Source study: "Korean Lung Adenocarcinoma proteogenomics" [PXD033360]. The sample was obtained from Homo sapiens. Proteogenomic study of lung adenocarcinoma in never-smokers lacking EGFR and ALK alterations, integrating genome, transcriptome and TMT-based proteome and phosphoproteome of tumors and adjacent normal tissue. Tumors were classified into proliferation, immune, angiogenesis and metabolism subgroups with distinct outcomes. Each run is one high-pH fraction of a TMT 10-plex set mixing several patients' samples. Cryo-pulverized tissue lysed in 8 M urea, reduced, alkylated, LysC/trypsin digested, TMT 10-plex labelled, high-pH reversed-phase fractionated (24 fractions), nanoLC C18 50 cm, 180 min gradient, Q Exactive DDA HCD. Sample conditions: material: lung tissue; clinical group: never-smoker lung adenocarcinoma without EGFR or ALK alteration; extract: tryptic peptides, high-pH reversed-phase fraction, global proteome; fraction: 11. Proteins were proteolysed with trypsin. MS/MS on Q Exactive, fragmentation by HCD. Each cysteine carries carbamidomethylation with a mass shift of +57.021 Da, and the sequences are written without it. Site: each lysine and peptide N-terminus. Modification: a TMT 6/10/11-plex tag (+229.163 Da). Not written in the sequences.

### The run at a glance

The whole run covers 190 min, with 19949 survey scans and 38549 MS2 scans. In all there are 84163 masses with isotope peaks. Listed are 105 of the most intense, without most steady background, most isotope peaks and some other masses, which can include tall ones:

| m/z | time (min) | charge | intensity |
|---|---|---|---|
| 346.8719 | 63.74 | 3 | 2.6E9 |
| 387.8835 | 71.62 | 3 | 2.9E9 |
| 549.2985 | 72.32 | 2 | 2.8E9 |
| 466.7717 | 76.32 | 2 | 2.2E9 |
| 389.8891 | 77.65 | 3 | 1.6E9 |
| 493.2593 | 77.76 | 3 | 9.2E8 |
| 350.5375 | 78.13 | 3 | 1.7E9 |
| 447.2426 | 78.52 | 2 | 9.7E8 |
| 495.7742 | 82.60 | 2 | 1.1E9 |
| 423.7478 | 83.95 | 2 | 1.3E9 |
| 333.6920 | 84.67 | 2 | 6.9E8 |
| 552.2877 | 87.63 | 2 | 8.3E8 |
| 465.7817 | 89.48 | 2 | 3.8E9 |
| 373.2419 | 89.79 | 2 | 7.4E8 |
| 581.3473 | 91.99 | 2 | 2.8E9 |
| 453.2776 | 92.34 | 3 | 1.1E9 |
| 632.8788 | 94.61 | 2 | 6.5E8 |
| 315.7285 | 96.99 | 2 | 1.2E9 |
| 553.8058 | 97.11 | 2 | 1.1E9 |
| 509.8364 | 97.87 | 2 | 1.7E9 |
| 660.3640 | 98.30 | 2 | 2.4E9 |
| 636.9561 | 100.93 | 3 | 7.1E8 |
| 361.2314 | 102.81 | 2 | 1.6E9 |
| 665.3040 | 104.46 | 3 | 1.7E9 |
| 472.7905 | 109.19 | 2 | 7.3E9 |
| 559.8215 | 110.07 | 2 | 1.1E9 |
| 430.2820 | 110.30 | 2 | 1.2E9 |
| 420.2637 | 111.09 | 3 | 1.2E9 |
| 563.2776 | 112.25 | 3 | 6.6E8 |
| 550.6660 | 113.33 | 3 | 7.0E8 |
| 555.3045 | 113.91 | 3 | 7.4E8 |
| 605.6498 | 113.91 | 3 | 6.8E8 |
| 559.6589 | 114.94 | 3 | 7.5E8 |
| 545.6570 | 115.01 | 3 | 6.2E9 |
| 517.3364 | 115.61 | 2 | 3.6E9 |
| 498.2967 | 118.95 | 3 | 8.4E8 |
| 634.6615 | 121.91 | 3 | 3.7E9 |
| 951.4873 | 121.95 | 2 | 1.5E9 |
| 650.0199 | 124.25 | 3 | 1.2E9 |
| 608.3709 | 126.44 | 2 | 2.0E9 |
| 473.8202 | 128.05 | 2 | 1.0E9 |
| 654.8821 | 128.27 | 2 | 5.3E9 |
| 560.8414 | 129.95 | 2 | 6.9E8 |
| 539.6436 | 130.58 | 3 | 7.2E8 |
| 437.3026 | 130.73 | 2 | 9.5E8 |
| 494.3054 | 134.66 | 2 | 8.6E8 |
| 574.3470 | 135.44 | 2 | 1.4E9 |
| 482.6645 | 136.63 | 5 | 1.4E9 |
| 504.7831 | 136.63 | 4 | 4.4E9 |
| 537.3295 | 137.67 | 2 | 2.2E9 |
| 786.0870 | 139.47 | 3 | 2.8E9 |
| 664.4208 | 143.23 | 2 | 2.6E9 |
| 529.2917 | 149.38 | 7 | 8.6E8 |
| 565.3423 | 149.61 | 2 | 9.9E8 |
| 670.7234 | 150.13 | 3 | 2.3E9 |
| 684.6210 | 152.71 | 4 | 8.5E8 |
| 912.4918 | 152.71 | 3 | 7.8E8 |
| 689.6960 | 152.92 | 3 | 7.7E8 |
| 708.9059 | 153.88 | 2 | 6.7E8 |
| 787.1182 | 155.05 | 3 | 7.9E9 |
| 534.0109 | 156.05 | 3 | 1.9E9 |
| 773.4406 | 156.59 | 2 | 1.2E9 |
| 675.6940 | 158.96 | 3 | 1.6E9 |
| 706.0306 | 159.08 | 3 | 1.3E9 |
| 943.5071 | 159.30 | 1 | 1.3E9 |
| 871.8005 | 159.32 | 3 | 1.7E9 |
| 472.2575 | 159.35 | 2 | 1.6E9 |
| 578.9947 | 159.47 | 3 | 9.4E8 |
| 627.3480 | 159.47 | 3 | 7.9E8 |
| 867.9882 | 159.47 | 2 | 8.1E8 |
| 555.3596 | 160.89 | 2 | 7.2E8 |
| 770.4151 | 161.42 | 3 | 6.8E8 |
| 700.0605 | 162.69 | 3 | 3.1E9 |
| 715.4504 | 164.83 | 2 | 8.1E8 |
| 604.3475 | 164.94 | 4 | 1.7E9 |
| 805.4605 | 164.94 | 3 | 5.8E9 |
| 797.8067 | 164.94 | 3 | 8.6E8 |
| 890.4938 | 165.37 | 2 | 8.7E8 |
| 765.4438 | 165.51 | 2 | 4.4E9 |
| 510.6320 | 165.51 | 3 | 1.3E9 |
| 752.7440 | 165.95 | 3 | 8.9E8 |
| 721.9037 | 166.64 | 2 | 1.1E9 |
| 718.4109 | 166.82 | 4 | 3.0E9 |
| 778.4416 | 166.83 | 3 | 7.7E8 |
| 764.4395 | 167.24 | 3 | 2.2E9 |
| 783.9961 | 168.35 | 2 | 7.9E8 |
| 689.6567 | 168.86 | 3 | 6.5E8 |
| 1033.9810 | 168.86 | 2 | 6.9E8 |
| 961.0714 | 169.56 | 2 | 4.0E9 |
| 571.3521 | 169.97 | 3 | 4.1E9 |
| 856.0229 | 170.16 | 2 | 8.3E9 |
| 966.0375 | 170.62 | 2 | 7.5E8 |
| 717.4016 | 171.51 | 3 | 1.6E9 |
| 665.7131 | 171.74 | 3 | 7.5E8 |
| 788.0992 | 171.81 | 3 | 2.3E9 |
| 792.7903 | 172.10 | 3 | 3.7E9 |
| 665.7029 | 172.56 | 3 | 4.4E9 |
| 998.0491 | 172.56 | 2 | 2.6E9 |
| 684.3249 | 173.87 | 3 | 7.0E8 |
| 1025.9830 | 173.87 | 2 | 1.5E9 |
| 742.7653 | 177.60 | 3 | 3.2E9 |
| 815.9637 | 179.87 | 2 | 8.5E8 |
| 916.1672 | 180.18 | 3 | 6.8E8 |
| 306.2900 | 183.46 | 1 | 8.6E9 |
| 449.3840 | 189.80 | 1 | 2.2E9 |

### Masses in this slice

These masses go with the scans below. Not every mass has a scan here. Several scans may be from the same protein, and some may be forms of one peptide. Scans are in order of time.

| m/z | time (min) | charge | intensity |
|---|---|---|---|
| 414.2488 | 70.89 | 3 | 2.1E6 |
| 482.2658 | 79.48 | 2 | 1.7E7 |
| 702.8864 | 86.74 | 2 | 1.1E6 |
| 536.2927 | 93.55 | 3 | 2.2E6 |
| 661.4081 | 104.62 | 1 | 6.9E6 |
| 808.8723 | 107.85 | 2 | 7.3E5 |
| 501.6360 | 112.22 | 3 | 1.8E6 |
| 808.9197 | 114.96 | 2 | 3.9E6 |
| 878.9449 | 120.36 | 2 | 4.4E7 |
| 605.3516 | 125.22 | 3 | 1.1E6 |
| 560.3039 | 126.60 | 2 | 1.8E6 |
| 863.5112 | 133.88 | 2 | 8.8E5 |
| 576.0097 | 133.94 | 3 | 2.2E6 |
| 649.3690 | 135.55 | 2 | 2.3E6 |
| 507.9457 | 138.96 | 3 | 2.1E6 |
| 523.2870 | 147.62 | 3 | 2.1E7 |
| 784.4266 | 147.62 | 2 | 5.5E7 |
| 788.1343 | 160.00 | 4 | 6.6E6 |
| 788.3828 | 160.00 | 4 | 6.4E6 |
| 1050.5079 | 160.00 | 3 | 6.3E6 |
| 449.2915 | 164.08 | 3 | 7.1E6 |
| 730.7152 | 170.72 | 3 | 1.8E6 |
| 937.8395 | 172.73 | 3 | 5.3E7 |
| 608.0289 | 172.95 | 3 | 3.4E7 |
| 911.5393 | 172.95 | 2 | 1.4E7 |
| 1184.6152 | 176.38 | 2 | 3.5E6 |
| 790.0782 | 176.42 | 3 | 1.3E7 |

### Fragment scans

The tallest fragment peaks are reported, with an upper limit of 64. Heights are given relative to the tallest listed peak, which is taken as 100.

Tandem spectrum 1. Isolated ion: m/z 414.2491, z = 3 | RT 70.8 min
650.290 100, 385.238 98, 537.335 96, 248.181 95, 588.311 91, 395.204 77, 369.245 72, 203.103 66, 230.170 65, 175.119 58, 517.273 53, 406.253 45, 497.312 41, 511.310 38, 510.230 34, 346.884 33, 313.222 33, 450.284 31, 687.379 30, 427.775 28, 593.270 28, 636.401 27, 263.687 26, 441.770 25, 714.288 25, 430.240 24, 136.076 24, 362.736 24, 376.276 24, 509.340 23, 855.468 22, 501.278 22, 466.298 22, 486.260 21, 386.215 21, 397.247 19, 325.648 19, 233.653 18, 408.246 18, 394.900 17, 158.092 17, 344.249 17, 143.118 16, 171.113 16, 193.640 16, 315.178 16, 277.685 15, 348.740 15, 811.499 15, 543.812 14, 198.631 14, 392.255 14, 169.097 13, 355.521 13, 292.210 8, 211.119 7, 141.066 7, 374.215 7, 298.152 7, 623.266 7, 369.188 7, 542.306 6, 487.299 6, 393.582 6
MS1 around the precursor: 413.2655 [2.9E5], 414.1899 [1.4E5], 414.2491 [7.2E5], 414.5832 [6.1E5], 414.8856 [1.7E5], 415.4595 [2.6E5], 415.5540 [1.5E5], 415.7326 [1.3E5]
Assigned peaks:
y2 +PS: 203.103
y4 +AR: 430.240
y5 +S: 517.273
y6 +A: 588.311
y7 +V: 687.379
y9 +PA: 855.468
b1++ +R: 193.640
b3++ +PA: 277.685
b5++ +VA: 362.736
b6 +S: 811.499
b6++: 406.253
b7++ +A: 441.770
b2-NH3: 466.298
b2-NH3++: 233.653
b3-NH3: 537.335
b4-NH3: 636.401
b6-H2O++: 397.247
b8-NH3++: 511.310
parent-H2O+++: 408.246
internal SAR: 315.178
internal ASAR: 386.215
whole tag: 230.170
Proposed peptides:
#1 RPAVASARPS | confident, 99%
From: Microtubule-associated protein 4 (MAP4, P27816)

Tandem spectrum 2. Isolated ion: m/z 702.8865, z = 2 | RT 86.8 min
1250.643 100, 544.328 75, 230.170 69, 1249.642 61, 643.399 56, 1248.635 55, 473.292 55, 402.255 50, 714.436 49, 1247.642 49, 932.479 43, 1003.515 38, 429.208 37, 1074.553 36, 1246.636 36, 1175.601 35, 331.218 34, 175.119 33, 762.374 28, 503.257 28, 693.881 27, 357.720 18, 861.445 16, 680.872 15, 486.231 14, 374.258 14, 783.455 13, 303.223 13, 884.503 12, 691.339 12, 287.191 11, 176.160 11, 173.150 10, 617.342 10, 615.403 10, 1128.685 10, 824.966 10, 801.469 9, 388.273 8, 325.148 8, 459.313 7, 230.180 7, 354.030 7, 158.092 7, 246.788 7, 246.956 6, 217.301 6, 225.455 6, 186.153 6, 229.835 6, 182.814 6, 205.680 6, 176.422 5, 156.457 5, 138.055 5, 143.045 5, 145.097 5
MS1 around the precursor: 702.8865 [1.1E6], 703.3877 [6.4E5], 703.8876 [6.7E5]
Assigned peaks:
y1 +R: 175.119
y5: 503.257
y7 +ST: 691.339
y8 +A: 762.374
y9 +V: 861.445
y10 +A: 932.479
y11 +A: 1003.515
y12 +A: 1074.553
b1 +T: 331.218
b2 +A: 402.255
b3 +A: 473.292
b4 +A: 544.328
b5 +V: 643.399
b6 +A: 714.436
b7 +S: 801.469
y1-NH3: 158.092
y4-NH3: 429.208
y5-NH3: 486.231
b7-H2O: 783.455
b8-H2O: 884.503
a1: 303.223
a2: 374.258
a5: 615.403
parent-H2O++: 693.881
whole tag: 230.170
Proposed peptides:
#1 TAAAVASTGPSSR | confident, 99%
From: Microtubule-associated protein 4 (MAP4, P27816)

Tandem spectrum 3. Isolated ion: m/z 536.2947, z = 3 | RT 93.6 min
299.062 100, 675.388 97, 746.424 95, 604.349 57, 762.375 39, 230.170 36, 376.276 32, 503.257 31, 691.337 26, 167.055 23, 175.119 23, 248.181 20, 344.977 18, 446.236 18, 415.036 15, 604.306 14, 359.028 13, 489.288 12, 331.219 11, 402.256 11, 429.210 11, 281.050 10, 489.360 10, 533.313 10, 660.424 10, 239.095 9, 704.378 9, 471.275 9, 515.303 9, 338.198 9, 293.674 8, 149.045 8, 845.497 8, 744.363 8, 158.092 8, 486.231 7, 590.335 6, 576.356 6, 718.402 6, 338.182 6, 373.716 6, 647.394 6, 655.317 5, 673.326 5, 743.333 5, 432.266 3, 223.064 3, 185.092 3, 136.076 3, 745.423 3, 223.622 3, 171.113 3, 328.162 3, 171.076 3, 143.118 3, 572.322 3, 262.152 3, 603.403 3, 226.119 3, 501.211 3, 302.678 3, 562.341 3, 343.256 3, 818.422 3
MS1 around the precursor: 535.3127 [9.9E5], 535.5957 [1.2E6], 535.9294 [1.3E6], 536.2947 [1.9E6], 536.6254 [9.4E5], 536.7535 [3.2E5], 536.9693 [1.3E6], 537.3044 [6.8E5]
Against scan 2, this peptide measures about 202.10 Da heavier. The peaks in common include that scan's b1, y1, y5, y7 and y8. Moved by the same mass: scan 2's b2 to 604.349 (b4 here), b3 to 675.388 (b5 here), b4 to 746.424 (b6 here), b5 to 845.497 (b7 here).
Assigned peaks:
y1 +R: 175.119
y2 +S: 262.152
y4 +PS: 446.236
y4++: 223.622
y5 +G: 503.257
y6 +T: 604.306
y7 +S: 691.337
y8 +A: 762.375
b1 +T: 331.219
b2 +T: 432.266
b3 +T: 533.313
b4 +A: 604.349
b5 +A: 675.388
b6 +A: 746.424
b7 +V: 845.497
y1-NH3: 158.092
y4-NH3: 429.210
y5-NH3: 486.231
y7-H2O: 673.326
y8-H2O: 744.363
b3-H2O: 515.303
a4: 576.356
a5: 647.394
internal AV-CO: 143.118
internal AV: 171.113
internal PS: 185.092
whole tag: 230.170
Proposed peptides:
#1 TTTAAAVASTGPSSR | fairly confident, 90%
From: Microtubule-associated protein 4 (MAP4, P27816)

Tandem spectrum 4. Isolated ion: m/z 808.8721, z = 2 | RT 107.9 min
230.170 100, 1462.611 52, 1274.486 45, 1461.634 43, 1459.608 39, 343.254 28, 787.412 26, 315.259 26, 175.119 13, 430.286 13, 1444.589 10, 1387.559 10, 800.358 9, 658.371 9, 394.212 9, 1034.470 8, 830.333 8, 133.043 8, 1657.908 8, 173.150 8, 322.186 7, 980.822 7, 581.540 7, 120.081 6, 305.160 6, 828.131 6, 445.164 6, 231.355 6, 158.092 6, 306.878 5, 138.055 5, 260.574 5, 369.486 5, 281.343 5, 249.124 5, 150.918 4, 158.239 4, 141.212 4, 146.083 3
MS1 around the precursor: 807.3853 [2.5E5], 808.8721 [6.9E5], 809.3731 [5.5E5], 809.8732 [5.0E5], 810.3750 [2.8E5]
Assigned peaks:
y1 +R: 175.119
y2 +F: 322.186
y6: 830.333
y10: 1274.486
b1 +L: 343.254
b2 +S: 430.286
b4 +NN: 658.371
b5 +E: 787.412
b7 +CS: 1034.470
y1-NH3: 158.092
y2-NH3: 305.160
a1: 315.259
parent-NH3++: 800.358
internal SNNE: 445.164
imm(F): 120.081
imm(C(cam)): 133.043
whole tag: 230.170
Proposed peptides:
#1 LSNNECSCTFR | confident, 99%
From: Granulocyte-macrophage colony-stimulating factor receptor subunit alpha (CSF2RA, P15509)

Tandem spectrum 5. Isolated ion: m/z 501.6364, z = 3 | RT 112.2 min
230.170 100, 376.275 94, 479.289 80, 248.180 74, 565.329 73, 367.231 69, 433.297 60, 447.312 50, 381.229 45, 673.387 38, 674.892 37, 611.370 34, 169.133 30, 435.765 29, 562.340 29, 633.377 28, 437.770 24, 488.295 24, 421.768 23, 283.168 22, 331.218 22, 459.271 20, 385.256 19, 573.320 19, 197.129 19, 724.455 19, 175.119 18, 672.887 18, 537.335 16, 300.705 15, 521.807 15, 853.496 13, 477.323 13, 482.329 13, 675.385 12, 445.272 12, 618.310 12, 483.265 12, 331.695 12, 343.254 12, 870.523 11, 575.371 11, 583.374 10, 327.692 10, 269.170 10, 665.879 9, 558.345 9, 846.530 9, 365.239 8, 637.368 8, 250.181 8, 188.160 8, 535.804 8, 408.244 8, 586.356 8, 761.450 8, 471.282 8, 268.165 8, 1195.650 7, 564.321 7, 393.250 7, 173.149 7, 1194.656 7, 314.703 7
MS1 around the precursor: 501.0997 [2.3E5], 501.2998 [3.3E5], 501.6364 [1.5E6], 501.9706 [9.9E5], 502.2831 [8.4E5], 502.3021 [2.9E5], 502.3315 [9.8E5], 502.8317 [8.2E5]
Assigned peaks:
y1 +K: 376.275
y2 +G: 433.297
y3 +E: 562.340
y4 +A: 633.377
b1 +I: 343.254
b2++ +R: 250.181
b3++ +E: 314.703
b5 +LE: 870.523
b5++: 435.765
b6++ +A: 471.282
b7++ +E: 535.804
b8++ +G: 564.321
b2-NH3: 482.329
b3-NH3: 611.370
b4-NH3: 724.455
b5-NH3: 853.496
whole tag: 230.170
Proposed peptides:
#1 IRELEAEGK | confident, 99%
From: Macoilin (MACO1, Q8N5G2)

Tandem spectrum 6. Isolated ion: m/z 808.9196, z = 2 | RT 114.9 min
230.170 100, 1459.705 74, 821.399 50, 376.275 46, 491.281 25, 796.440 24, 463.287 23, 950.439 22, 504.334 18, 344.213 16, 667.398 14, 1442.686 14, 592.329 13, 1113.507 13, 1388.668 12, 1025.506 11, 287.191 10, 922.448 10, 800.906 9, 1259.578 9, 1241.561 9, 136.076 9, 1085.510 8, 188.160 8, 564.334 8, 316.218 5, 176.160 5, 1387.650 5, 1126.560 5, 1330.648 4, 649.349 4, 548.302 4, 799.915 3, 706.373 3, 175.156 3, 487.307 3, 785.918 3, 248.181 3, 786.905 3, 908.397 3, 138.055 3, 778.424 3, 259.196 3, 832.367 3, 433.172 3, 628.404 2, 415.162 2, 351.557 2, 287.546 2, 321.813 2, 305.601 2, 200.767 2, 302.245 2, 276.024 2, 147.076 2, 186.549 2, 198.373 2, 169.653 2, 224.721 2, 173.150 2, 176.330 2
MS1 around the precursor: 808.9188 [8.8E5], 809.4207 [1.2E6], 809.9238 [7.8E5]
Assigned peaks:
y1 +K: 376.275
y2 +Q: 504.334
y3 +Y: 667.398
y4 +E: 796.440
y7 +GGD: 1025.506
y8 +T: 1126.560
y10 +GF: 1330.648
b1 +G: 287.191
b2 +G: 344.213
b3 +F: 491.281
b4 +T: 592.329
b5 +G: 649.349
b6 +G: 706.373
b7 +D: 821.399
b8 +E: 950.439
b9 +Y: 1113.507
b10 +Q: 1241.561
y2-NH3: 487.307
y4-H2O: 778.424
a1: 259.196
a2: 316.218
a3: 463.287
a4: 564.334
a8: 922.448
a9: 1085.510
parent-H2O++: 799.915
imm(Y): 136.076
whole tag: 230.170
Proposed peptides:
#1 GGFTGGDEYQK | confident, 99%
From: Indolethylamine N-methyltransferase (INMT, O95050)

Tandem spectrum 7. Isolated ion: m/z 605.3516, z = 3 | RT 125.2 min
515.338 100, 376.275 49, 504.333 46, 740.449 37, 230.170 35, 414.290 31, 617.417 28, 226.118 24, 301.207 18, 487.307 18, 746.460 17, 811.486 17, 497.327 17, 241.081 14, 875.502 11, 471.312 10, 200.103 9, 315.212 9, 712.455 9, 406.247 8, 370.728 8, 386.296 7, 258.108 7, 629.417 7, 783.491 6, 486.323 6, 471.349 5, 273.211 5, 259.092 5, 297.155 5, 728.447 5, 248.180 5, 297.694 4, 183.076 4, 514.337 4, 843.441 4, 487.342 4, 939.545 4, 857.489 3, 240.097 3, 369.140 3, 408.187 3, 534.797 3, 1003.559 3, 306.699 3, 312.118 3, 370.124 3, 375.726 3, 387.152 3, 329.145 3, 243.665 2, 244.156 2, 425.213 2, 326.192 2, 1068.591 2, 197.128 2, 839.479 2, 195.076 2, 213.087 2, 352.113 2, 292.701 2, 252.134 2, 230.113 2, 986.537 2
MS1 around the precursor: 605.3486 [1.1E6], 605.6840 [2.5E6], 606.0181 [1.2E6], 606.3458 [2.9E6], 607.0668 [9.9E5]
Assigned peaks:
y1 +K: 376.275
y2 +Q: 504.333
y3 +L: 617.417
y4 +E: 746.460
y5 +E: 875.502
y6 +Q: 1003.559
b1 +A: 301.207
b2 +I: 414.290
b3 +T: 515.338
b5 +PQ: 740.449
b6 +A: 811.486
b7 +Q: 939.545
b8 +E: 1068.591
y2-H2O: 486.323
y2-NH3: 487.307
y2-NH3++: 244.156
y4-H2O: 728.447
y5-H2O: 857.489
y6-NH3: 986.537
b3-H2O: 497.327
a1: 273.211
a2: 386.296
a3: 487.342
a5: 712.455
a6: 783.491
internal QA: 200.103
internal PQ: 226.118
internal QE-CO: 230.113
internal QE-H2O: 240.097
internal EE-H2O: 241.081
internal QE: 258.108
internal EE: 259.092
internal PQA: 297.155
internal AQE: 329.145
internal QEE-H2O: 369.140
internal QEE: 387.152
internal PQAQ: 425.213
whole tag: 230.170
Proposed peptides:
#1 AITPQAQEELQK | confident, 99%
From: A-kinase anchor protein 12 (AKAP12, Q02952)

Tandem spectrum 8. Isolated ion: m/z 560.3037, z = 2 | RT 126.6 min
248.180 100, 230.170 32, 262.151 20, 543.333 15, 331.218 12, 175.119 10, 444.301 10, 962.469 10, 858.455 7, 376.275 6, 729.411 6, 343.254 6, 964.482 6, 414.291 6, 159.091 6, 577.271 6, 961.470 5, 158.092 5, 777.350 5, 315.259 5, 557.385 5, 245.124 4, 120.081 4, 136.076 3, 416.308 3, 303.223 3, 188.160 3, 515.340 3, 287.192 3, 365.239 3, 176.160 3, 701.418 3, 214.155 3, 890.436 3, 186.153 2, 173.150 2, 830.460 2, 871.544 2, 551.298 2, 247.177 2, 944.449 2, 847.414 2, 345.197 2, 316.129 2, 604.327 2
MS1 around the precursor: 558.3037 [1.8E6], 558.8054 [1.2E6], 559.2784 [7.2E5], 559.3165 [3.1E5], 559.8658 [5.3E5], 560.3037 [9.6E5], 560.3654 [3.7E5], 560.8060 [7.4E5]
Assigned peaks:
y1 +R: 175.119
y2 +S: 262.151
y4 +WE: 577.271
y6 +AE: 777.350
b1 +L: 343.254
b2 +A: 414.291
b3 +E: 543.333
b4 +W: 729.411
b5 +E: 858.455
y1-NH3: 158.092
y2-NH3: 245.124
a1: 315.259
a3: 515.340
a4: 701.418
a5: 830.460
parent-H2O++: 551.298
imm(W): 159.091
whole tag: 230.170
Proposed peptides:
#1 LAEWESR | confident, 99%
From: Cytochrome b-c1 complex subunit 1, mitochondrial (UQCRC1, P31930)

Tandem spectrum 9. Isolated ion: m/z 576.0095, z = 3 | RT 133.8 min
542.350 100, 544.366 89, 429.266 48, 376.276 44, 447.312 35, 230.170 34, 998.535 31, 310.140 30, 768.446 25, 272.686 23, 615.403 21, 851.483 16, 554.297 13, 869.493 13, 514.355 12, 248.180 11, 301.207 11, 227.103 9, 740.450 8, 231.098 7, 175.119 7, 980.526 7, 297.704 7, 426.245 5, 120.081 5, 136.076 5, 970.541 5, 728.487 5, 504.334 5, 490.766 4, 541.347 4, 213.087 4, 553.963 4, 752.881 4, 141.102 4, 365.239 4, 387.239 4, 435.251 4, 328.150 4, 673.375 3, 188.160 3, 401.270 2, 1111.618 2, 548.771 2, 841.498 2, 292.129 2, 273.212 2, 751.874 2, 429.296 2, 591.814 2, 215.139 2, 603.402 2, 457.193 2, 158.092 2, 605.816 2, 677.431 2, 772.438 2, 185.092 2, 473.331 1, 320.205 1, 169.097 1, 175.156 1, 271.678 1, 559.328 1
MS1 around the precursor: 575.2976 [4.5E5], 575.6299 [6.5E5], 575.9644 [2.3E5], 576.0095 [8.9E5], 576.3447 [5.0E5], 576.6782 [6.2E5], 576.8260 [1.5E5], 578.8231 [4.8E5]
Assigned peaks:
y1 +K: 376.276
y2 +A: 447.312
y3 +P: 544.366
y3++: 272.686
y4 +A: 615.403
y5 +I: 728.487
b1 +A: 301.207
b2 +Q: 429.266
b3 +L: 542.350
b5 +PE: 768.446
b6 +T: 869.493
b7 +E: 998.535
b8 +I: 1111.618
b6-H2O: 851.483
b7-H2O: 980.526
a1: 273.212
a2: 401.270
a3: 514.355
a5: 740.450
a6: 841.498
a7: 970.541
internal AP-CO: 141.102
internal AP: 169.097
internal ET-H2O: 213.087
internal PE: 227.103
internal ET: 231.098
internal PET-H2O: 310.140
internal PET: 328.150
internal PETE: 457.193
whole tag: 230.170
Proposed peptides:
#1 AQLPETEIAPAK | confident, 99%
From: Microtubule-associated protein 4 (MAP4, P27816)

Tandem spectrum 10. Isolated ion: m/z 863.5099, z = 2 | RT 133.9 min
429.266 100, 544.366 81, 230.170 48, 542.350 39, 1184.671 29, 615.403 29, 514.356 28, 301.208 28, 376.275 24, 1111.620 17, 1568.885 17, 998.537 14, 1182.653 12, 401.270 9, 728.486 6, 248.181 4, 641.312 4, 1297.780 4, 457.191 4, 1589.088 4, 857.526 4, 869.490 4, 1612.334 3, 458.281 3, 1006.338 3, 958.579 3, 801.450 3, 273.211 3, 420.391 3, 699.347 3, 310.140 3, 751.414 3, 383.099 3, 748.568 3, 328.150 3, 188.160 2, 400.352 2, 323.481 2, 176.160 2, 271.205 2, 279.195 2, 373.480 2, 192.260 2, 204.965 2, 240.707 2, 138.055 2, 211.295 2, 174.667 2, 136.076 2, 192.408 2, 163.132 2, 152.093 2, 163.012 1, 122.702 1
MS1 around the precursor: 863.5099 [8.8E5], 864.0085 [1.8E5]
The same neutral mass as scan 9, in a different charge state and at about the same time. The peaks in common include that scan's b3, b6, b7, b8, y1, y3, y4 and y5.
Assigned peaks:
y1 +K: 376.275
y3 +PA: 544.366
y4 +A: 615.403
y5 +I: 728.486
y6 +E: 857.526
y7 +T: 958.579
y9 +PE: 1184.671
b1 +A: 301.208
b2 +Q: 429.266
b3 +L: 542.350
b6 +PET: 869.490
b7 +E: 998.537
b8 +I: 1111.620
b9 +A: 1182.653
b5-NH3: 751.414
a1: 273.211
a2: 401.270
a3: 514.356
internal PET-H2O: 310.140
internal PET: 328.150
internal PETE: 457.191
internal PETEIA: 641.312
whole tag: 230.170
Proposed peptides:
#1 AQLPETEIAPAK | confident, 99%
From: Microtubule-associated protein 4 (MAP4, P27816)

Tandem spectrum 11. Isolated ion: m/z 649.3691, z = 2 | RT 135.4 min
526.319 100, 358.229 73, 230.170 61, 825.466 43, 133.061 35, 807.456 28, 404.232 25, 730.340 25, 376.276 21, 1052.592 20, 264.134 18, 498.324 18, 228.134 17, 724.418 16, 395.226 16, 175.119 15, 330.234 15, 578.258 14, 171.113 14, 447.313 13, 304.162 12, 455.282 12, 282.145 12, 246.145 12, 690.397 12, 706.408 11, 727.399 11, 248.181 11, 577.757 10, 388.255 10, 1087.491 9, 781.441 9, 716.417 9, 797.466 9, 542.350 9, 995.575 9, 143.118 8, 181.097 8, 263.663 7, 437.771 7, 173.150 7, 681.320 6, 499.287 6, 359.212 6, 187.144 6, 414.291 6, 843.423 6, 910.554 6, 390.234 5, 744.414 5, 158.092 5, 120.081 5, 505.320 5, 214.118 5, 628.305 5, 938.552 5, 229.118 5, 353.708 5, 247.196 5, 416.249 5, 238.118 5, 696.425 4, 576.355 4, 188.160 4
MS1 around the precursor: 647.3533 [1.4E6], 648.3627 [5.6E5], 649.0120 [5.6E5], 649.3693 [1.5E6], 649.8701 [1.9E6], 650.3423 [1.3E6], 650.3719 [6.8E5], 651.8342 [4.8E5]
Assigned peaks:
y1 +N: 133.061
y2 +L: 246.145
b1 +Q: 358.229
b2 +P: 455.282
b3 +A: 526.319
b5 +PT: 724.418
b6 +T: 825.466
b7 +I: 938.552
b8 +G: 995.575
b9 +G: 1052.592
y2-H2O: 228.134
y2-NH3: 229.118
b5-H2O: 706.408
b6-H2O: 807.456
a1: 330.234
a3: 498.324
a5: 696.425
a6: 797.466
a7: 910.554
internal IG-CO: 143.118
internal IG: 171.113
whole tag: 230.170
Proposed peptides:
#1 QPAPTTIGGLN | confident, 99%
From: Microtubule-associated protein 4 (MAP4, P27816)

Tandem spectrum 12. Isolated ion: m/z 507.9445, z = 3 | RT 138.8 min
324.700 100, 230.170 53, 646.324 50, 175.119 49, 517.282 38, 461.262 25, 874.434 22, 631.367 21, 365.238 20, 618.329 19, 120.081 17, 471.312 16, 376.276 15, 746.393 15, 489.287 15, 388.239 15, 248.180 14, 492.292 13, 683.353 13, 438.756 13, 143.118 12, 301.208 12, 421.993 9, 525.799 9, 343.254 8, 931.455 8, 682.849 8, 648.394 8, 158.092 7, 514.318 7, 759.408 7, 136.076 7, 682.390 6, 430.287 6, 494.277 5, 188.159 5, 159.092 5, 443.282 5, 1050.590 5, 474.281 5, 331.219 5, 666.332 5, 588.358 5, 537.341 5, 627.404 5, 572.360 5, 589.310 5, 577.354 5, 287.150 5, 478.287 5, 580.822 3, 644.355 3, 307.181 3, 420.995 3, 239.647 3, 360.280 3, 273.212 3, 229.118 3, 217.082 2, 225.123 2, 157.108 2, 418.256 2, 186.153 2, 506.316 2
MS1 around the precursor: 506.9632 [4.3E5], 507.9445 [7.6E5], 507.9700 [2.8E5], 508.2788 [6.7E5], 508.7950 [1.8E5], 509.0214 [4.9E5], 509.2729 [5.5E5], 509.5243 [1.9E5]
Assigned peaks:
y1 +R: 175.119
y2 +R: 331.219
y3 +F: 478.287
y3++: 239.647
y5 +GL: 648.394
y5++: 324.700
y7++ +LD: 438.756
b1 +A: 301.208
b2 +S: 388.239
b3 +E: 517.282
b4 +E: 646.324
b5 +L: 759.408
b6 +D: 874.434
b7 +G: 931.455
y1-H2O: 157.108
y1-NH3: 158.092
y3-NH3: 461.262
y5-NH3: 631.367
y6-NH3: 746.393
y8-H2O++: 494.277
a1: 273.212
a3: 489.287
a4: 618.329
internal SE: 217.082
internal LD: 229.118
internal GLFR: 474.281
imm(F): 120.081
whole tag: 230.170
Proposed peptides:
#1 ASEELDGLFRR | confident, 99%
From: Myocyte-specific enhancer factor 2D (MEF2D, Q14814)

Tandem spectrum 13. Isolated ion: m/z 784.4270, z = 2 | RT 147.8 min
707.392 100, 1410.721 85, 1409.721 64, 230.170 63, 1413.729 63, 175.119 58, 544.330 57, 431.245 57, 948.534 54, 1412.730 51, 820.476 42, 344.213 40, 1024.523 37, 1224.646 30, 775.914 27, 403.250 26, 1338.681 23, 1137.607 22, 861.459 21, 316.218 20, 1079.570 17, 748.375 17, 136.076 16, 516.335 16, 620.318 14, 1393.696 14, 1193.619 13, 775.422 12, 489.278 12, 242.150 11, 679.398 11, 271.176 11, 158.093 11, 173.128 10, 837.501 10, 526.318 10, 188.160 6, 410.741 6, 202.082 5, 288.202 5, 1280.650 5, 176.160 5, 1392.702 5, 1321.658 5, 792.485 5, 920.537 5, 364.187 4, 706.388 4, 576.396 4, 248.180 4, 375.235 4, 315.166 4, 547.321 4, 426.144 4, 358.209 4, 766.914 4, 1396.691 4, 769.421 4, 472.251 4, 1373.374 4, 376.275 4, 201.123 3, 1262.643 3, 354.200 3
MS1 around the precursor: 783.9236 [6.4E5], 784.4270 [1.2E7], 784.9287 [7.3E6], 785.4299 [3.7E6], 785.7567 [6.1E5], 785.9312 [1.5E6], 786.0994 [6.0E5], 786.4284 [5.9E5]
Assigned peaks:
y1 +R: 175.119
y2 +L: 288.202
y3 +S: 375.235
y4 +N: 489.278
y5 +M: 620.318
y6 +Q: 748.375
y7 +L: 861.459
y8 +Y: 1024.523
y9 +L: 1137.607
y10 +S: 1224.646
b1 +N: 344.213
b2 +S: 431.245
b3 +L: 544.330
b4 +Y: 707.392
b5 +L: 820.476
b6 +Q: 948.534
b7 +M: 1079.570
b8 +N: 1193.619
b9 +S: 1280.650
y1-NH3: 158.093
y2-NH3: 271.176
y3-NH3: 358.209
y4-NH3: 472.251
b3-H2O: 526.318
b9-H2O: 1262.643
a1: 316.218
a2: 403.250
a3: 516.335
a4: 679.398
a5: 792.485
a6: 920.537
parent-H2O++: 775.422
parent-NH3++: 775.914
internal SL-CO: 173.128
internal SL: 201.123
internal NS: 202.082
internal LQ: 242.150
internal NSL: 315.166
internal SLY: 364.187
imm(Y): 136.076
whole tag: 230.170
Proposed peptides:
#1 NSLYLQMNSLR | confident, 99%
From: Immunoglobulin heavy variable 3-43D (IGHV3-43D, P0DP04) (or a close relative)

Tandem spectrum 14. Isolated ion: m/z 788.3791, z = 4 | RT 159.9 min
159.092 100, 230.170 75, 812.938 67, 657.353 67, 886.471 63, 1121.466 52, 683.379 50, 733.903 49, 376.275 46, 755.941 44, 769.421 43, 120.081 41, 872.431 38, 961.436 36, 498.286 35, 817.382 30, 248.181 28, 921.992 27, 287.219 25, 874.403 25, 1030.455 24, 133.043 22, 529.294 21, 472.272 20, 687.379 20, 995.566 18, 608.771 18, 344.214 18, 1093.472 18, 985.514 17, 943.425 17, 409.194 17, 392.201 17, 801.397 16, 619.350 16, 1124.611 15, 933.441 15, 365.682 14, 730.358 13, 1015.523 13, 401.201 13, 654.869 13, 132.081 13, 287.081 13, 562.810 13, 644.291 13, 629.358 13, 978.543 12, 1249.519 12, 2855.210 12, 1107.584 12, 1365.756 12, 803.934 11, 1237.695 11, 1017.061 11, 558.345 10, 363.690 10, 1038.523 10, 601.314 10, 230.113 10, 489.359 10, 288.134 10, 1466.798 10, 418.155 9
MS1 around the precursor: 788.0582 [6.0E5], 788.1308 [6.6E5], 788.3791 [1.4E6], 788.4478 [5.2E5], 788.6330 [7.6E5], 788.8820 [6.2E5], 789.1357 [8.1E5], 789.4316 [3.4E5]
Assigned peaks:
y1 +K: 376.275
y6: 995.566
y6++: 498.286
y7 +E: 1124.611
y7++: 562.810
y8 +L: 1237.695
y8++: 619.350
y9++ +A: 654.869
y10 +G: 1365.756
y10++: 683.379
y11 +T: 1466.798
y11++: 733.903
y12++ +A: 769.421
y13++ +S: 812.938
y14++ +F: 886.471
y15++ +A: 921.992
b1 +N: 344.214
b2 +Q: 472.272
b3 +G: 529.294
b4 +Q: 657.353
b5 +C: 817.382
b6 +G: 874.403
b7 +S: 961.436
b8 +C: 1121.466
y6-NH3: 978.543
y7-NH3: 1107.584
y13-H2O++: 803.934
b7-H2O: 943.425
a4: 629.358
a7: 933.441
a8: 1093.472
internal ATG: 230.113
internal CWA: 418.155
imm(F): 120.081
imm(C(cam)): 133.043
imm(W): 159.092
whole tag: 230.170
Proposed peptides:
#1 NQGQCGSCWAFSATGALEGQMFRK as its M+1 isotope | fairly confident, 90%
From: Procathepsin L (CTSL, P07711)

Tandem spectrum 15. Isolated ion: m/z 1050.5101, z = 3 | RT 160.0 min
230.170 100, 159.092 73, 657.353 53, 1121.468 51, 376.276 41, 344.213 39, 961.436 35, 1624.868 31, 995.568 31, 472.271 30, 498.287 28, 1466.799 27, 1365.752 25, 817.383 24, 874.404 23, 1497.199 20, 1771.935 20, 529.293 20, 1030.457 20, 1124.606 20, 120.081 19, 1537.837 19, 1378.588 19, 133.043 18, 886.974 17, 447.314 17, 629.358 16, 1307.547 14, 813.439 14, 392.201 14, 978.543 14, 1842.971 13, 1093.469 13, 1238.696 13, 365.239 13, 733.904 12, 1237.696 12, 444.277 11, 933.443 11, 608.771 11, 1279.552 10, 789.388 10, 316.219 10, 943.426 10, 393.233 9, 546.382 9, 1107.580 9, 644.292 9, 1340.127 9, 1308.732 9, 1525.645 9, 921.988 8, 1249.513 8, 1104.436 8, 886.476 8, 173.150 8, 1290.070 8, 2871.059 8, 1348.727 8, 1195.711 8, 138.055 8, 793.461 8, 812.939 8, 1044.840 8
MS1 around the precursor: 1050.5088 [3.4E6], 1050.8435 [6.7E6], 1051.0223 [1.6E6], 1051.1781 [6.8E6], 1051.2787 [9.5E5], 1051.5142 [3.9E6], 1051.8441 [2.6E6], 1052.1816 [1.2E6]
Assigned peaks:
y1 +K: 376.276
y6: 995.568
y6++: 498.287
y7 +E: 1124.606
y8 +L: 1237.696
y9 +A: 1308.732
y10 +G: 1365.752
y11 +T: 1466.799
y11++: 733.904
y12 +A: 1537.837
y13 +S: 1624.868
y13++: 812.939
y14 +F: 1771.935
y14++: 886.476
y15 +A: 1842.971
y15++: 921.988
b1 +N: 344.213
b2 +Q: 472.271
b3 +G: 529.293
b4 +Q: 657.353
b5 +C: 817.383
b6 +G: 874.404
b7 +S: 961.436
b8 +C: 1121.468
b9 +W: 1307.547
b10 +A: 1378.588
b11 +F: 1525.645
y4-NH3: 793.461
y6-NH3: 978.543
y7-NH3: 1107.580
y10-NH3: 1348.727
b7-H2O: 943.426
b8-NH3: 1104.436
a1: 316.219
a2: 444.277
a4: 629.358
a5: 789.388
a7: 933.443
a8: 1093.469
a9: 1279.552
parent-NH3+++: 1044.840
imm(F): 120.081
imm(C(cam)): 133.043
imm(W): 159.092
whole tag: 230.170
y13++ isotope: 813.439
y14++ isotope: 886.974
y8 isotope: 1238.696
Proposed peptides:
#1 NQGQCGSCWAFSATGALEGQMFRK | confident, 99%
From: Procathepsin L (CTSL, P07711)

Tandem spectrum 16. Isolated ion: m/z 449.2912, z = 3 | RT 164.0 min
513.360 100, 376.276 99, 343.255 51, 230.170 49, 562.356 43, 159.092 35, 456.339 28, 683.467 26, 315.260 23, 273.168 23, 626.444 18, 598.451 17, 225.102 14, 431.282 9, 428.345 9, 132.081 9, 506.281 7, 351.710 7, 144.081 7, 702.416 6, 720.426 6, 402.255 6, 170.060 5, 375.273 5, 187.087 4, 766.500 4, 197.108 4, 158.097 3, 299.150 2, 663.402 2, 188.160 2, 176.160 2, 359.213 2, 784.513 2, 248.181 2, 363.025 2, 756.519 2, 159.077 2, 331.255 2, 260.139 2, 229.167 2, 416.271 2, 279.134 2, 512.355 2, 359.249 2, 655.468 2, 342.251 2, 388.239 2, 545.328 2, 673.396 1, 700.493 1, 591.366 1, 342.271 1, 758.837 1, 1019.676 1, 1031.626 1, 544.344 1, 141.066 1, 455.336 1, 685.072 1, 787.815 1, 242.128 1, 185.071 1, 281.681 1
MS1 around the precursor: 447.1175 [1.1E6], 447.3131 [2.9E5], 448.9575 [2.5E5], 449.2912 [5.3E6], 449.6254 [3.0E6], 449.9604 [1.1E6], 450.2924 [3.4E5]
Assigned peaks:
y1 +K: 376.276
y2 +W: 562.356
y2++: 281.681
y3 +T: 663.402
y4 +G: 720.426
b1 +I: 343.255
b2 +L: 456.339
b3 +G: 513.360
b4 +L: 626.444
b5 +G: 683.467
b6 +T: 784.513
y1-NH3: 359.249
y2-H2O: 544.344
y2-NH3: 545.328
y2-NH3++: 273.168
y4-H2O: 702.416
y4-H2O++: 351.710
b6-H2O: 766.500
a1: 315.260
a2: 428.345
a4: 598.451
a5: 655.468
a6: 756.519
internal GT-H2O: 141.066
internal GT: 159.077
imm(W): 159.092
whole tag: 230.170
Proposed peptides:
#1 ILGLGTWK | leaning, 65%
#2 LIGLGTWK | doubtful, 35%
From: Aldo-keto reductase family 1 member B1 (AKR1B1, P15121) (or a close relative)

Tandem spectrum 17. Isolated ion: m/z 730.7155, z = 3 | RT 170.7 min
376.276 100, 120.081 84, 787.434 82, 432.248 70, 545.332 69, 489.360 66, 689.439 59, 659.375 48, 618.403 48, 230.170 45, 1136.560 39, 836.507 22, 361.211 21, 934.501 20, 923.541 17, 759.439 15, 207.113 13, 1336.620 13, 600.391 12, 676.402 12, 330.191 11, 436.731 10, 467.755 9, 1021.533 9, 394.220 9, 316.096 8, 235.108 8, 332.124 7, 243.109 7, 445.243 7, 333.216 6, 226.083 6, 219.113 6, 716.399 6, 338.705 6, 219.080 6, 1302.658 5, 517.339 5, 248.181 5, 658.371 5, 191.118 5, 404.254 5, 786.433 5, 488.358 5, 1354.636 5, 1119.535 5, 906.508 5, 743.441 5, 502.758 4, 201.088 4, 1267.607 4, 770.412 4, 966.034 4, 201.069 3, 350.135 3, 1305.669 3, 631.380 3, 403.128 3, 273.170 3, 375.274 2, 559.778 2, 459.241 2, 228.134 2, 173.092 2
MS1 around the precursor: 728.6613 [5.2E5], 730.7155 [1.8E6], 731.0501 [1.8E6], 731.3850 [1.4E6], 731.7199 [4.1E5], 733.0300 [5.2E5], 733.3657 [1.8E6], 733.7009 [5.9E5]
Assigned peaks:
y1 +K: 376.276
y2 +I: 489.360
y3 +E: 618.403
y4 +A: 689.439
y5 +F: 836.507
y6 +S: 923.541
b1 +M: 361.211
b2 +A: 432.248
b3 +L: 545.332
b4 +N: 659.375
b5 +Q: 787.434
b6 +F: 934.501
b7 +S: 1021.533
b8 +D: 1136.560
b9 +M: 1267.607
b10 +S: 1354.636
y3-H2O: 600.391
y6-NH3: 906.508
b5-NH3: 770.412
b8-NH3: 1119.535
b10-H2O: 1336.620
a1: 333.216
a2: 404.254
a3: 517.339
a4: 631.380
a5: 759.439
internal AE-CO: 173.092
internal FA-CO: 191.118
internal MS-H2O: 201.069
internal AE: 201.088
internal FS-CO: 207.113
internal MS: 219.080
internal FA: 219.113
internal LN: 228.134
internal FS: 235.108
internal NQ: 243.109
internal FSD-H2O: 332.124
internal FSD: 350.135
imm(F): 120.081
whole tag: 230.170
Proposed peptides:
#1 MALNQFSDMSFAEIK | confident, 99%
From: Pro-cathepsin H (CTSH, P09668)

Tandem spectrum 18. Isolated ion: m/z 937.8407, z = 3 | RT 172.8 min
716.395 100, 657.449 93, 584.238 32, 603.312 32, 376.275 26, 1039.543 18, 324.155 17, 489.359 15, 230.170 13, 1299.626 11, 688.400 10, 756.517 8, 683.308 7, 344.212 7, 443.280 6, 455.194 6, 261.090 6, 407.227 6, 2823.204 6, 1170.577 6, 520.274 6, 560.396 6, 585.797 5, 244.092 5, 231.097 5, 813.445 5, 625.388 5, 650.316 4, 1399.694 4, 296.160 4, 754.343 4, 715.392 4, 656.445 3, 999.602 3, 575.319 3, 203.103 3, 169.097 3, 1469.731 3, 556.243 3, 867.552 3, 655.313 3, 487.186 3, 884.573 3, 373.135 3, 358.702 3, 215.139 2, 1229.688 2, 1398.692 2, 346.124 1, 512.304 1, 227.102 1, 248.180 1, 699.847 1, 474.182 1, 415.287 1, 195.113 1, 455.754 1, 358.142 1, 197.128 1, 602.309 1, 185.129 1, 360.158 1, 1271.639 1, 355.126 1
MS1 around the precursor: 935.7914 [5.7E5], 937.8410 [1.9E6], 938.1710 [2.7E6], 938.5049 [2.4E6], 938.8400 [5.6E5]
Assigned peaks:
y1 +K: 376.275
y2 +L: 489.359
y3 +A: 560.396
y4 +P: 657.449
y5 +V: 756.517
y6 +Q: 884.573
y7 +D: 999.602
y9 +TE: 1229.688
b1 +N: 344.212
b2 +V: 443.280
b3 +C: 603.312
b4 +L: 716.395
b5 +P: 813.445
b7 +PE: 1039.543
b8 +M: 1170.577
b9 +E: 1299.626
b10 +V: 1398.692
b11 +A: 1469.731
y6-NH3: 867.552
a2: 415.287
a3: 575.319
a4: 688.400
internal PA: 169.097
internal AL: 185.129
internal PP: 195.113
internal VP: 197.128
internal TE-CO: 203.103
internal LT: 215.139
internal PE: 227.102
internal TE: 231.097
internal DQ: 244.092
internal EM: 261.090
internal PPE: 324.155
internal TED: 346.124
internal EDQ-H2O: 355.126
internal PEM: 358.142
internal MEV: 360.158
internal EDQ: 373.135
internal PPEM: 455.194
internal TEDQ: 474.182
internal PEME: 487.186
internal PPEME: 584.238
internal PPEMEV: 683.308
whole tag: 230.170
Proposed peptides:
#1 NVCLPPEMEVALTEDQVPALK | confident, 99%
From: Microtubule-associated protein 4 (MAP4, P27816)

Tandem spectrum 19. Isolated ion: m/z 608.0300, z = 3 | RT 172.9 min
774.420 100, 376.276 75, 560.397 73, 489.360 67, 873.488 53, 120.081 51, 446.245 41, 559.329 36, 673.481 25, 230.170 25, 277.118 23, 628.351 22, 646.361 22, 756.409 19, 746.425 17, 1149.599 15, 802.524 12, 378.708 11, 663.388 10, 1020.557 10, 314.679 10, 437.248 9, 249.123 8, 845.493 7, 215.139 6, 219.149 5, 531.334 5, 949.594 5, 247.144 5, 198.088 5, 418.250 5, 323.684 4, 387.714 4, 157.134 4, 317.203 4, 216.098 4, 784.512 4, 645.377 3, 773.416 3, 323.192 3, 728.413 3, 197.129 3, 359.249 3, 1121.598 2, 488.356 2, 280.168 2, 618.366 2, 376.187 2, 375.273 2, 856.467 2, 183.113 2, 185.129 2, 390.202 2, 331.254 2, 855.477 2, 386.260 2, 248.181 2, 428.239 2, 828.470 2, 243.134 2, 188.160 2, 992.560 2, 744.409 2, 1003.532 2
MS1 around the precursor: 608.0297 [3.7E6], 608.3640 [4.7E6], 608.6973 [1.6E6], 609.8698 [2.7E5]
Assigned peaks:
y1 +K: 376.276
y2 +L: 489.360
y3 +A: 560.397
y4 +I: 673.481
y5 +E: 802.524
y6 +F: 949.594
b1 +S: 317.203
b2 +E: 446.245
b3 +I: 559.329
b4 +S: 646.361
b5 +Q: 774.420
b6 +V: 873.488
b7 +F: 1020.557
b8 +E: 1149.599
y1-NH3: 359.249
y5-H2O: 784.512
b2-H2O: 428.239
b4-H2O: 628.351
b5-H2O: 756.409
b6-H2O: 855.477
b6-NH3: 856.467
b7-NH3: 1003.532
a2: 418.250
a3: 531.334
a4: 618.366
a5: 746.425
a6: 845.493
a7: 992.560
a8: 1121.598
internal IA-CO: 157.134
internal IA: 185.129
internal SQ-H2O: 198.088
internal EI-CO: 215.139
internal SQ: 216.098
internal VF-CO: 219.149
internal EI: 243.134
internal VF: 247.144
internal FE-CO: 249.123
internal FE: 277.118
internal VFE: 376.187
internal FEI: 390.202
imm(F): 120.081
whole tag: 230.170
Proposed peptides:
#1 SEISQVFEIALK | confident, 99%
From: Double-stranded RNA-binding protein Staufen homolog 1 (STAU1, O95793)

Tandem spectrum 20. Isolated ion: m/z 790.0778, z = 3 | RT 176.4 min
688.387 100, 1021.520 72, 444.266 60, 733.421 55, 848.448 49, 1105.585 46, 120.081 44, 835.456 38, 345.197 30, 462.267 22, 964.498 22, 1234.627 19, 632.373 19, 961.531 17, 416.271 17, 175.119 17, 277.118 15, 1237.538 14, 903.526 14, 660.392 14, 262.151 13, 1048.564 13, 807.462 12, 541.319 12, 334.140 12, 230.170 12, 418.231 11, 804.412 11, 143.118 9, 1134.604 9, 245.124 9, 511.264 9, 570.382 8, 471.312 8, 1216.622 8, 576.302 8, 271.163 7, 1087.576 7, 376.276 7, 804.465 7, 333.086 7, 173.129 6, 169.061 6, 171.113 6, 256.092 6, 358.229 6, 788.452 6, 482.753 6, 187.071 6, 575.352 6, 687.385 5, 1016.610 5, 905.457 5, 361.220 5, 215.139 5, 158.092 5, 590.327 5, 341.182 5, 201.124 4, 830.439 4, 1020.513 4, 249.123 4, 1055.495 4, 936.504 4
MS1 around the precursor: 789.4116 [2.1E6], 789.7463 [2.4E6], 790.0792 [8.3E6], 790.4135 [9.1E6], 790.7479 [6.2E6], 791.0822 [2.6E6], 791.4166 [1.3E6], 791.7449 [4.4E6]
Assigned peaks:
y1 +R: 175.119
y2 +S: 262.151
y3 +V: 361.220
y4 +T: 462.267
y5 +I: 575.352
y6 +G: 632.373
y7 +T: 733.421
y8 +D: 848.448
y9 +I: 961.531
y10 +S: 1048.564
y11 +G: 1105.585
y12 +E: 1234.627
b1 +D: 345.197
b2 +V: 444.266
b3 +P: 541.319
b4 +F: 688.387
b5 +F: 835.456
b6 +E: 964.498
b7 +G: 1021.520
b8 +L: 1134.604
y1-NH3: 158.092
y2-NH3: 245.124
y8-H2O: 830.439
y11-H2O: 1087.576
y12-H2O: 1216.622
y17-H2O++: 905.457
a2: 416.271
a4: 660.392
a5: 807.462
a6: 936.504
internal GL-CO: 143.118
internal EG-H2O: 169.061
internal GL: 171.113
internal SI-CO: 173.129
internal EG: 187.071
internal SI: 201.124
internal IT: 215.139
internal FE-CO: 249.123
internal FE: 277.118
internal FEG: 334.140
imm(F): 120.081
whole tag: 230.170
Proposed peptides:
#1 DVPFFEGLEGSIDTGITVSR | confident, 99%
From: A-kinase anchor protein 12 (AKAP12, Q02952)

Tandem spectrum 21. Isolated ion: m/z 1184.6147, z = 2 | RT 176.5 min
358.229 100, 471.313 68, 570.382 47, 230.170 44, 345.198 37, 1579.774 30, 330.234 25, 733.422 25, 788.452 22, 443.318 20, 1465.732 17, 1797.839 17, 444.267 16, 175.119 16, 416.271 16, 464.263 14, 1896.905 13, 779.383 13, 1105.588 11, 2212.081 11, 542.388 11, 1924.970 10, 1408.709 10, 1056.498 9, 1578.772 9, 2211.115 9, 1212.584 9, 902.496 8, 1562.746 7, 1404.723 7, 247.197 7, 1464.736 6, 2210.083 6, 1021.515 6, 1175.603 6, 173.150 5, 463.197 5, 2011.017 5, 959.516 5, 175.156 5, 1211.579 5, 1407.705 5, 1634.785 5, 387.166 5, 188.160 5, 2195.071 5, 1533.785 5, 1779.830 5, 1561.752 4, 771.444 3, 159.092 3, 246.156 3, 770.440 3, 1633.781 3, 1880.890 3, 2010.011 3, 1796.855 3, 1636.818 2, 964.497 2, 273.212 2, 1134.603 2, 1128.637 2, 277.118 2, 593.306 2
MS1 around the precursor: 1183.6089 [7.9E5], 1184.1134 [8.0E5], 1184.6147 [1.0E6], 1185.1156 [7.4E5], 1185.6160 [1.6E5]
The same neutral mass as scan 20, at another charge and at about the same time. Shared peaks include scan 20's b1, b2, b6, b7, b8, y1, y7 and y11.
Assigned peaks:
y1 +R: 175.119
y7: 733.422
y11: 1105.588
y14 +GLE: 1404.723
y15 +E: 1533.785
y18 +PFF: 1924.970
b1 +D: 345.198
b2 +V: 444.267
b6: 964.497
b7 +G: 1021.515
b8 +L: 1134.603
b11 +EGS: 1407.705
a2: 416.271
parent-H2O++: 1175.603
whole tag: 230.170
Proposed peptides:
#1 DVPFFEGLEGSIDTGITVSR | confident, 99%
From: A-kinase anchor protein 12 (AKAP12, Q02952)

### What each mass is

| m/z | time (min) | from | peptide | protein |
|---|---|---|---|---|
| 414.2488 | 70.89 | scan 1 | RPAVASARPS | MAP4 |
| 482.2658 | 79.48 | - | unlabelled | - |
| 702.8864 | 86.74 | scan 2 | TAAAVASTGPSSR | MAP4 |
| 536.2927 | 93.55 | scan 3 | TTTAAAVASTGPSSR | MAP4 |
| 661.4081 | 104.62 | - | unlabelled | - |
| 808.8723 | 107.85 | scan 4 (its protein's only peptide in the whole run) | LSNNECSCTFR | CSF2RA (rests on one peptide) |
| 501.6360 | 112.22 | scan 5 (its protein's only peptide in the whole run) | IRELEAEGK | MACO1 (rests on one peptide) |
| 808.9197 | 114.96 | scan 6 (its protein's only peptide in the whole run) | GGFTGGDEYQK | INMT (rests on one peptide) |
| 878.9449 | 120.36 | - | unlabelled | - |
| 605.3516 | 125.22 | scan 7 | AITPQAQEELQK | AKAP12 |
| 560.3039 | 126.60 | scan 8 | LAEWESR | UQCRC1 |
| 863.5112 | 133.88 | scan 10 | AQLPETEIAPAK | MAP4 |
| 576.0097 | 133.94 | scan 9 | AQLPETEIAPAK | MAP4 |
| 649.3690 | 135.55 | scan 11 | QPAPTTIGGLN | MAP4 |
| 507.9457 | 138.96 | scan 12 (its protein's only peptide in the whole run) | ASEELDGLFRR | MEF2D (rests on one peptide) |
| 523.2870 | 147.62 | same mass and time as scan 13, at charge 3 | NSLYLQMNSLR | IGHV3-43D (or a close relative) |
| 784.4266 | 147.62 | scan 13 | NSLYLQMNSLR | IGHV3-43D (or a close relative) |
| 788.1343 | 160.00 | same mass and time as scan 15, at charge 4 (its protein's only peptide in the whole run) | NQGQCGSCWAFSATGALEGQMFRK | CTSL (rests on one peptide) |
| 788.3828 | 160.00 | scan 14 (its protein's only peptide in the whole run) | NQGQCGSCWAFSATGALEGQMFRK as its M+1 isotope | CTSL (rests on one peptide) |
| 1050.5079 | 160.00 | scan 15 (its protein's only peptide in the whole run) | NQGQCGSCWAFSATGALEGQMFRK | CTSL (rests on one peptide) |
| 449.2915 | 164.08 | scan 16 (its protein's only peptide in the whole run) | ILGLGTWK (I or L uncertain) | AKR1B1 (or a close relative) (rests on one peptide) |
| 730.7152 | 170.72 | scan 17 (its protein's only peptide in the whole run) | MALNQFSDMSFAEIK | CTSH (rests on one peptide) |
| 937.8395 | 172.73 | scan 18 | NVCLPPEMEVALTEDQVPALK | MAP4 |
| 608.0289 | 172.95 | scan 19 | SEISQVFEIALK | STAU1 |
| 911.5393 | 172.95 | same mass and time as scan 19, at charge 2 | SEISQVFEIALK | STAU1 |
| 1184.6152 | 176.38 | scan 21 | DVPFFEGLEGSIDTGITVSR | AKAP12 |
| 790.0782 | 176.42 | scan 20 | DVPFFEGLEGSIDTGITVSR | AKAP12 |

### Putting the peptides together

- Scans 1, 2, 3, 9, 10, 11 and 18: 6 peptides of Microtubule-associated protein 4 (MAP4, P27816). These scans cover residues 479-490, 533-553, 727-737, 755-764 and 810-824 of its 1152 residues.
- Scans 7, 20 and 21: 2 peptides of A-kinase anchor protein 12 (AKAP12, Q02952). These scans cover residues 1277-1296 and 1758-1769 of its 1782 residues.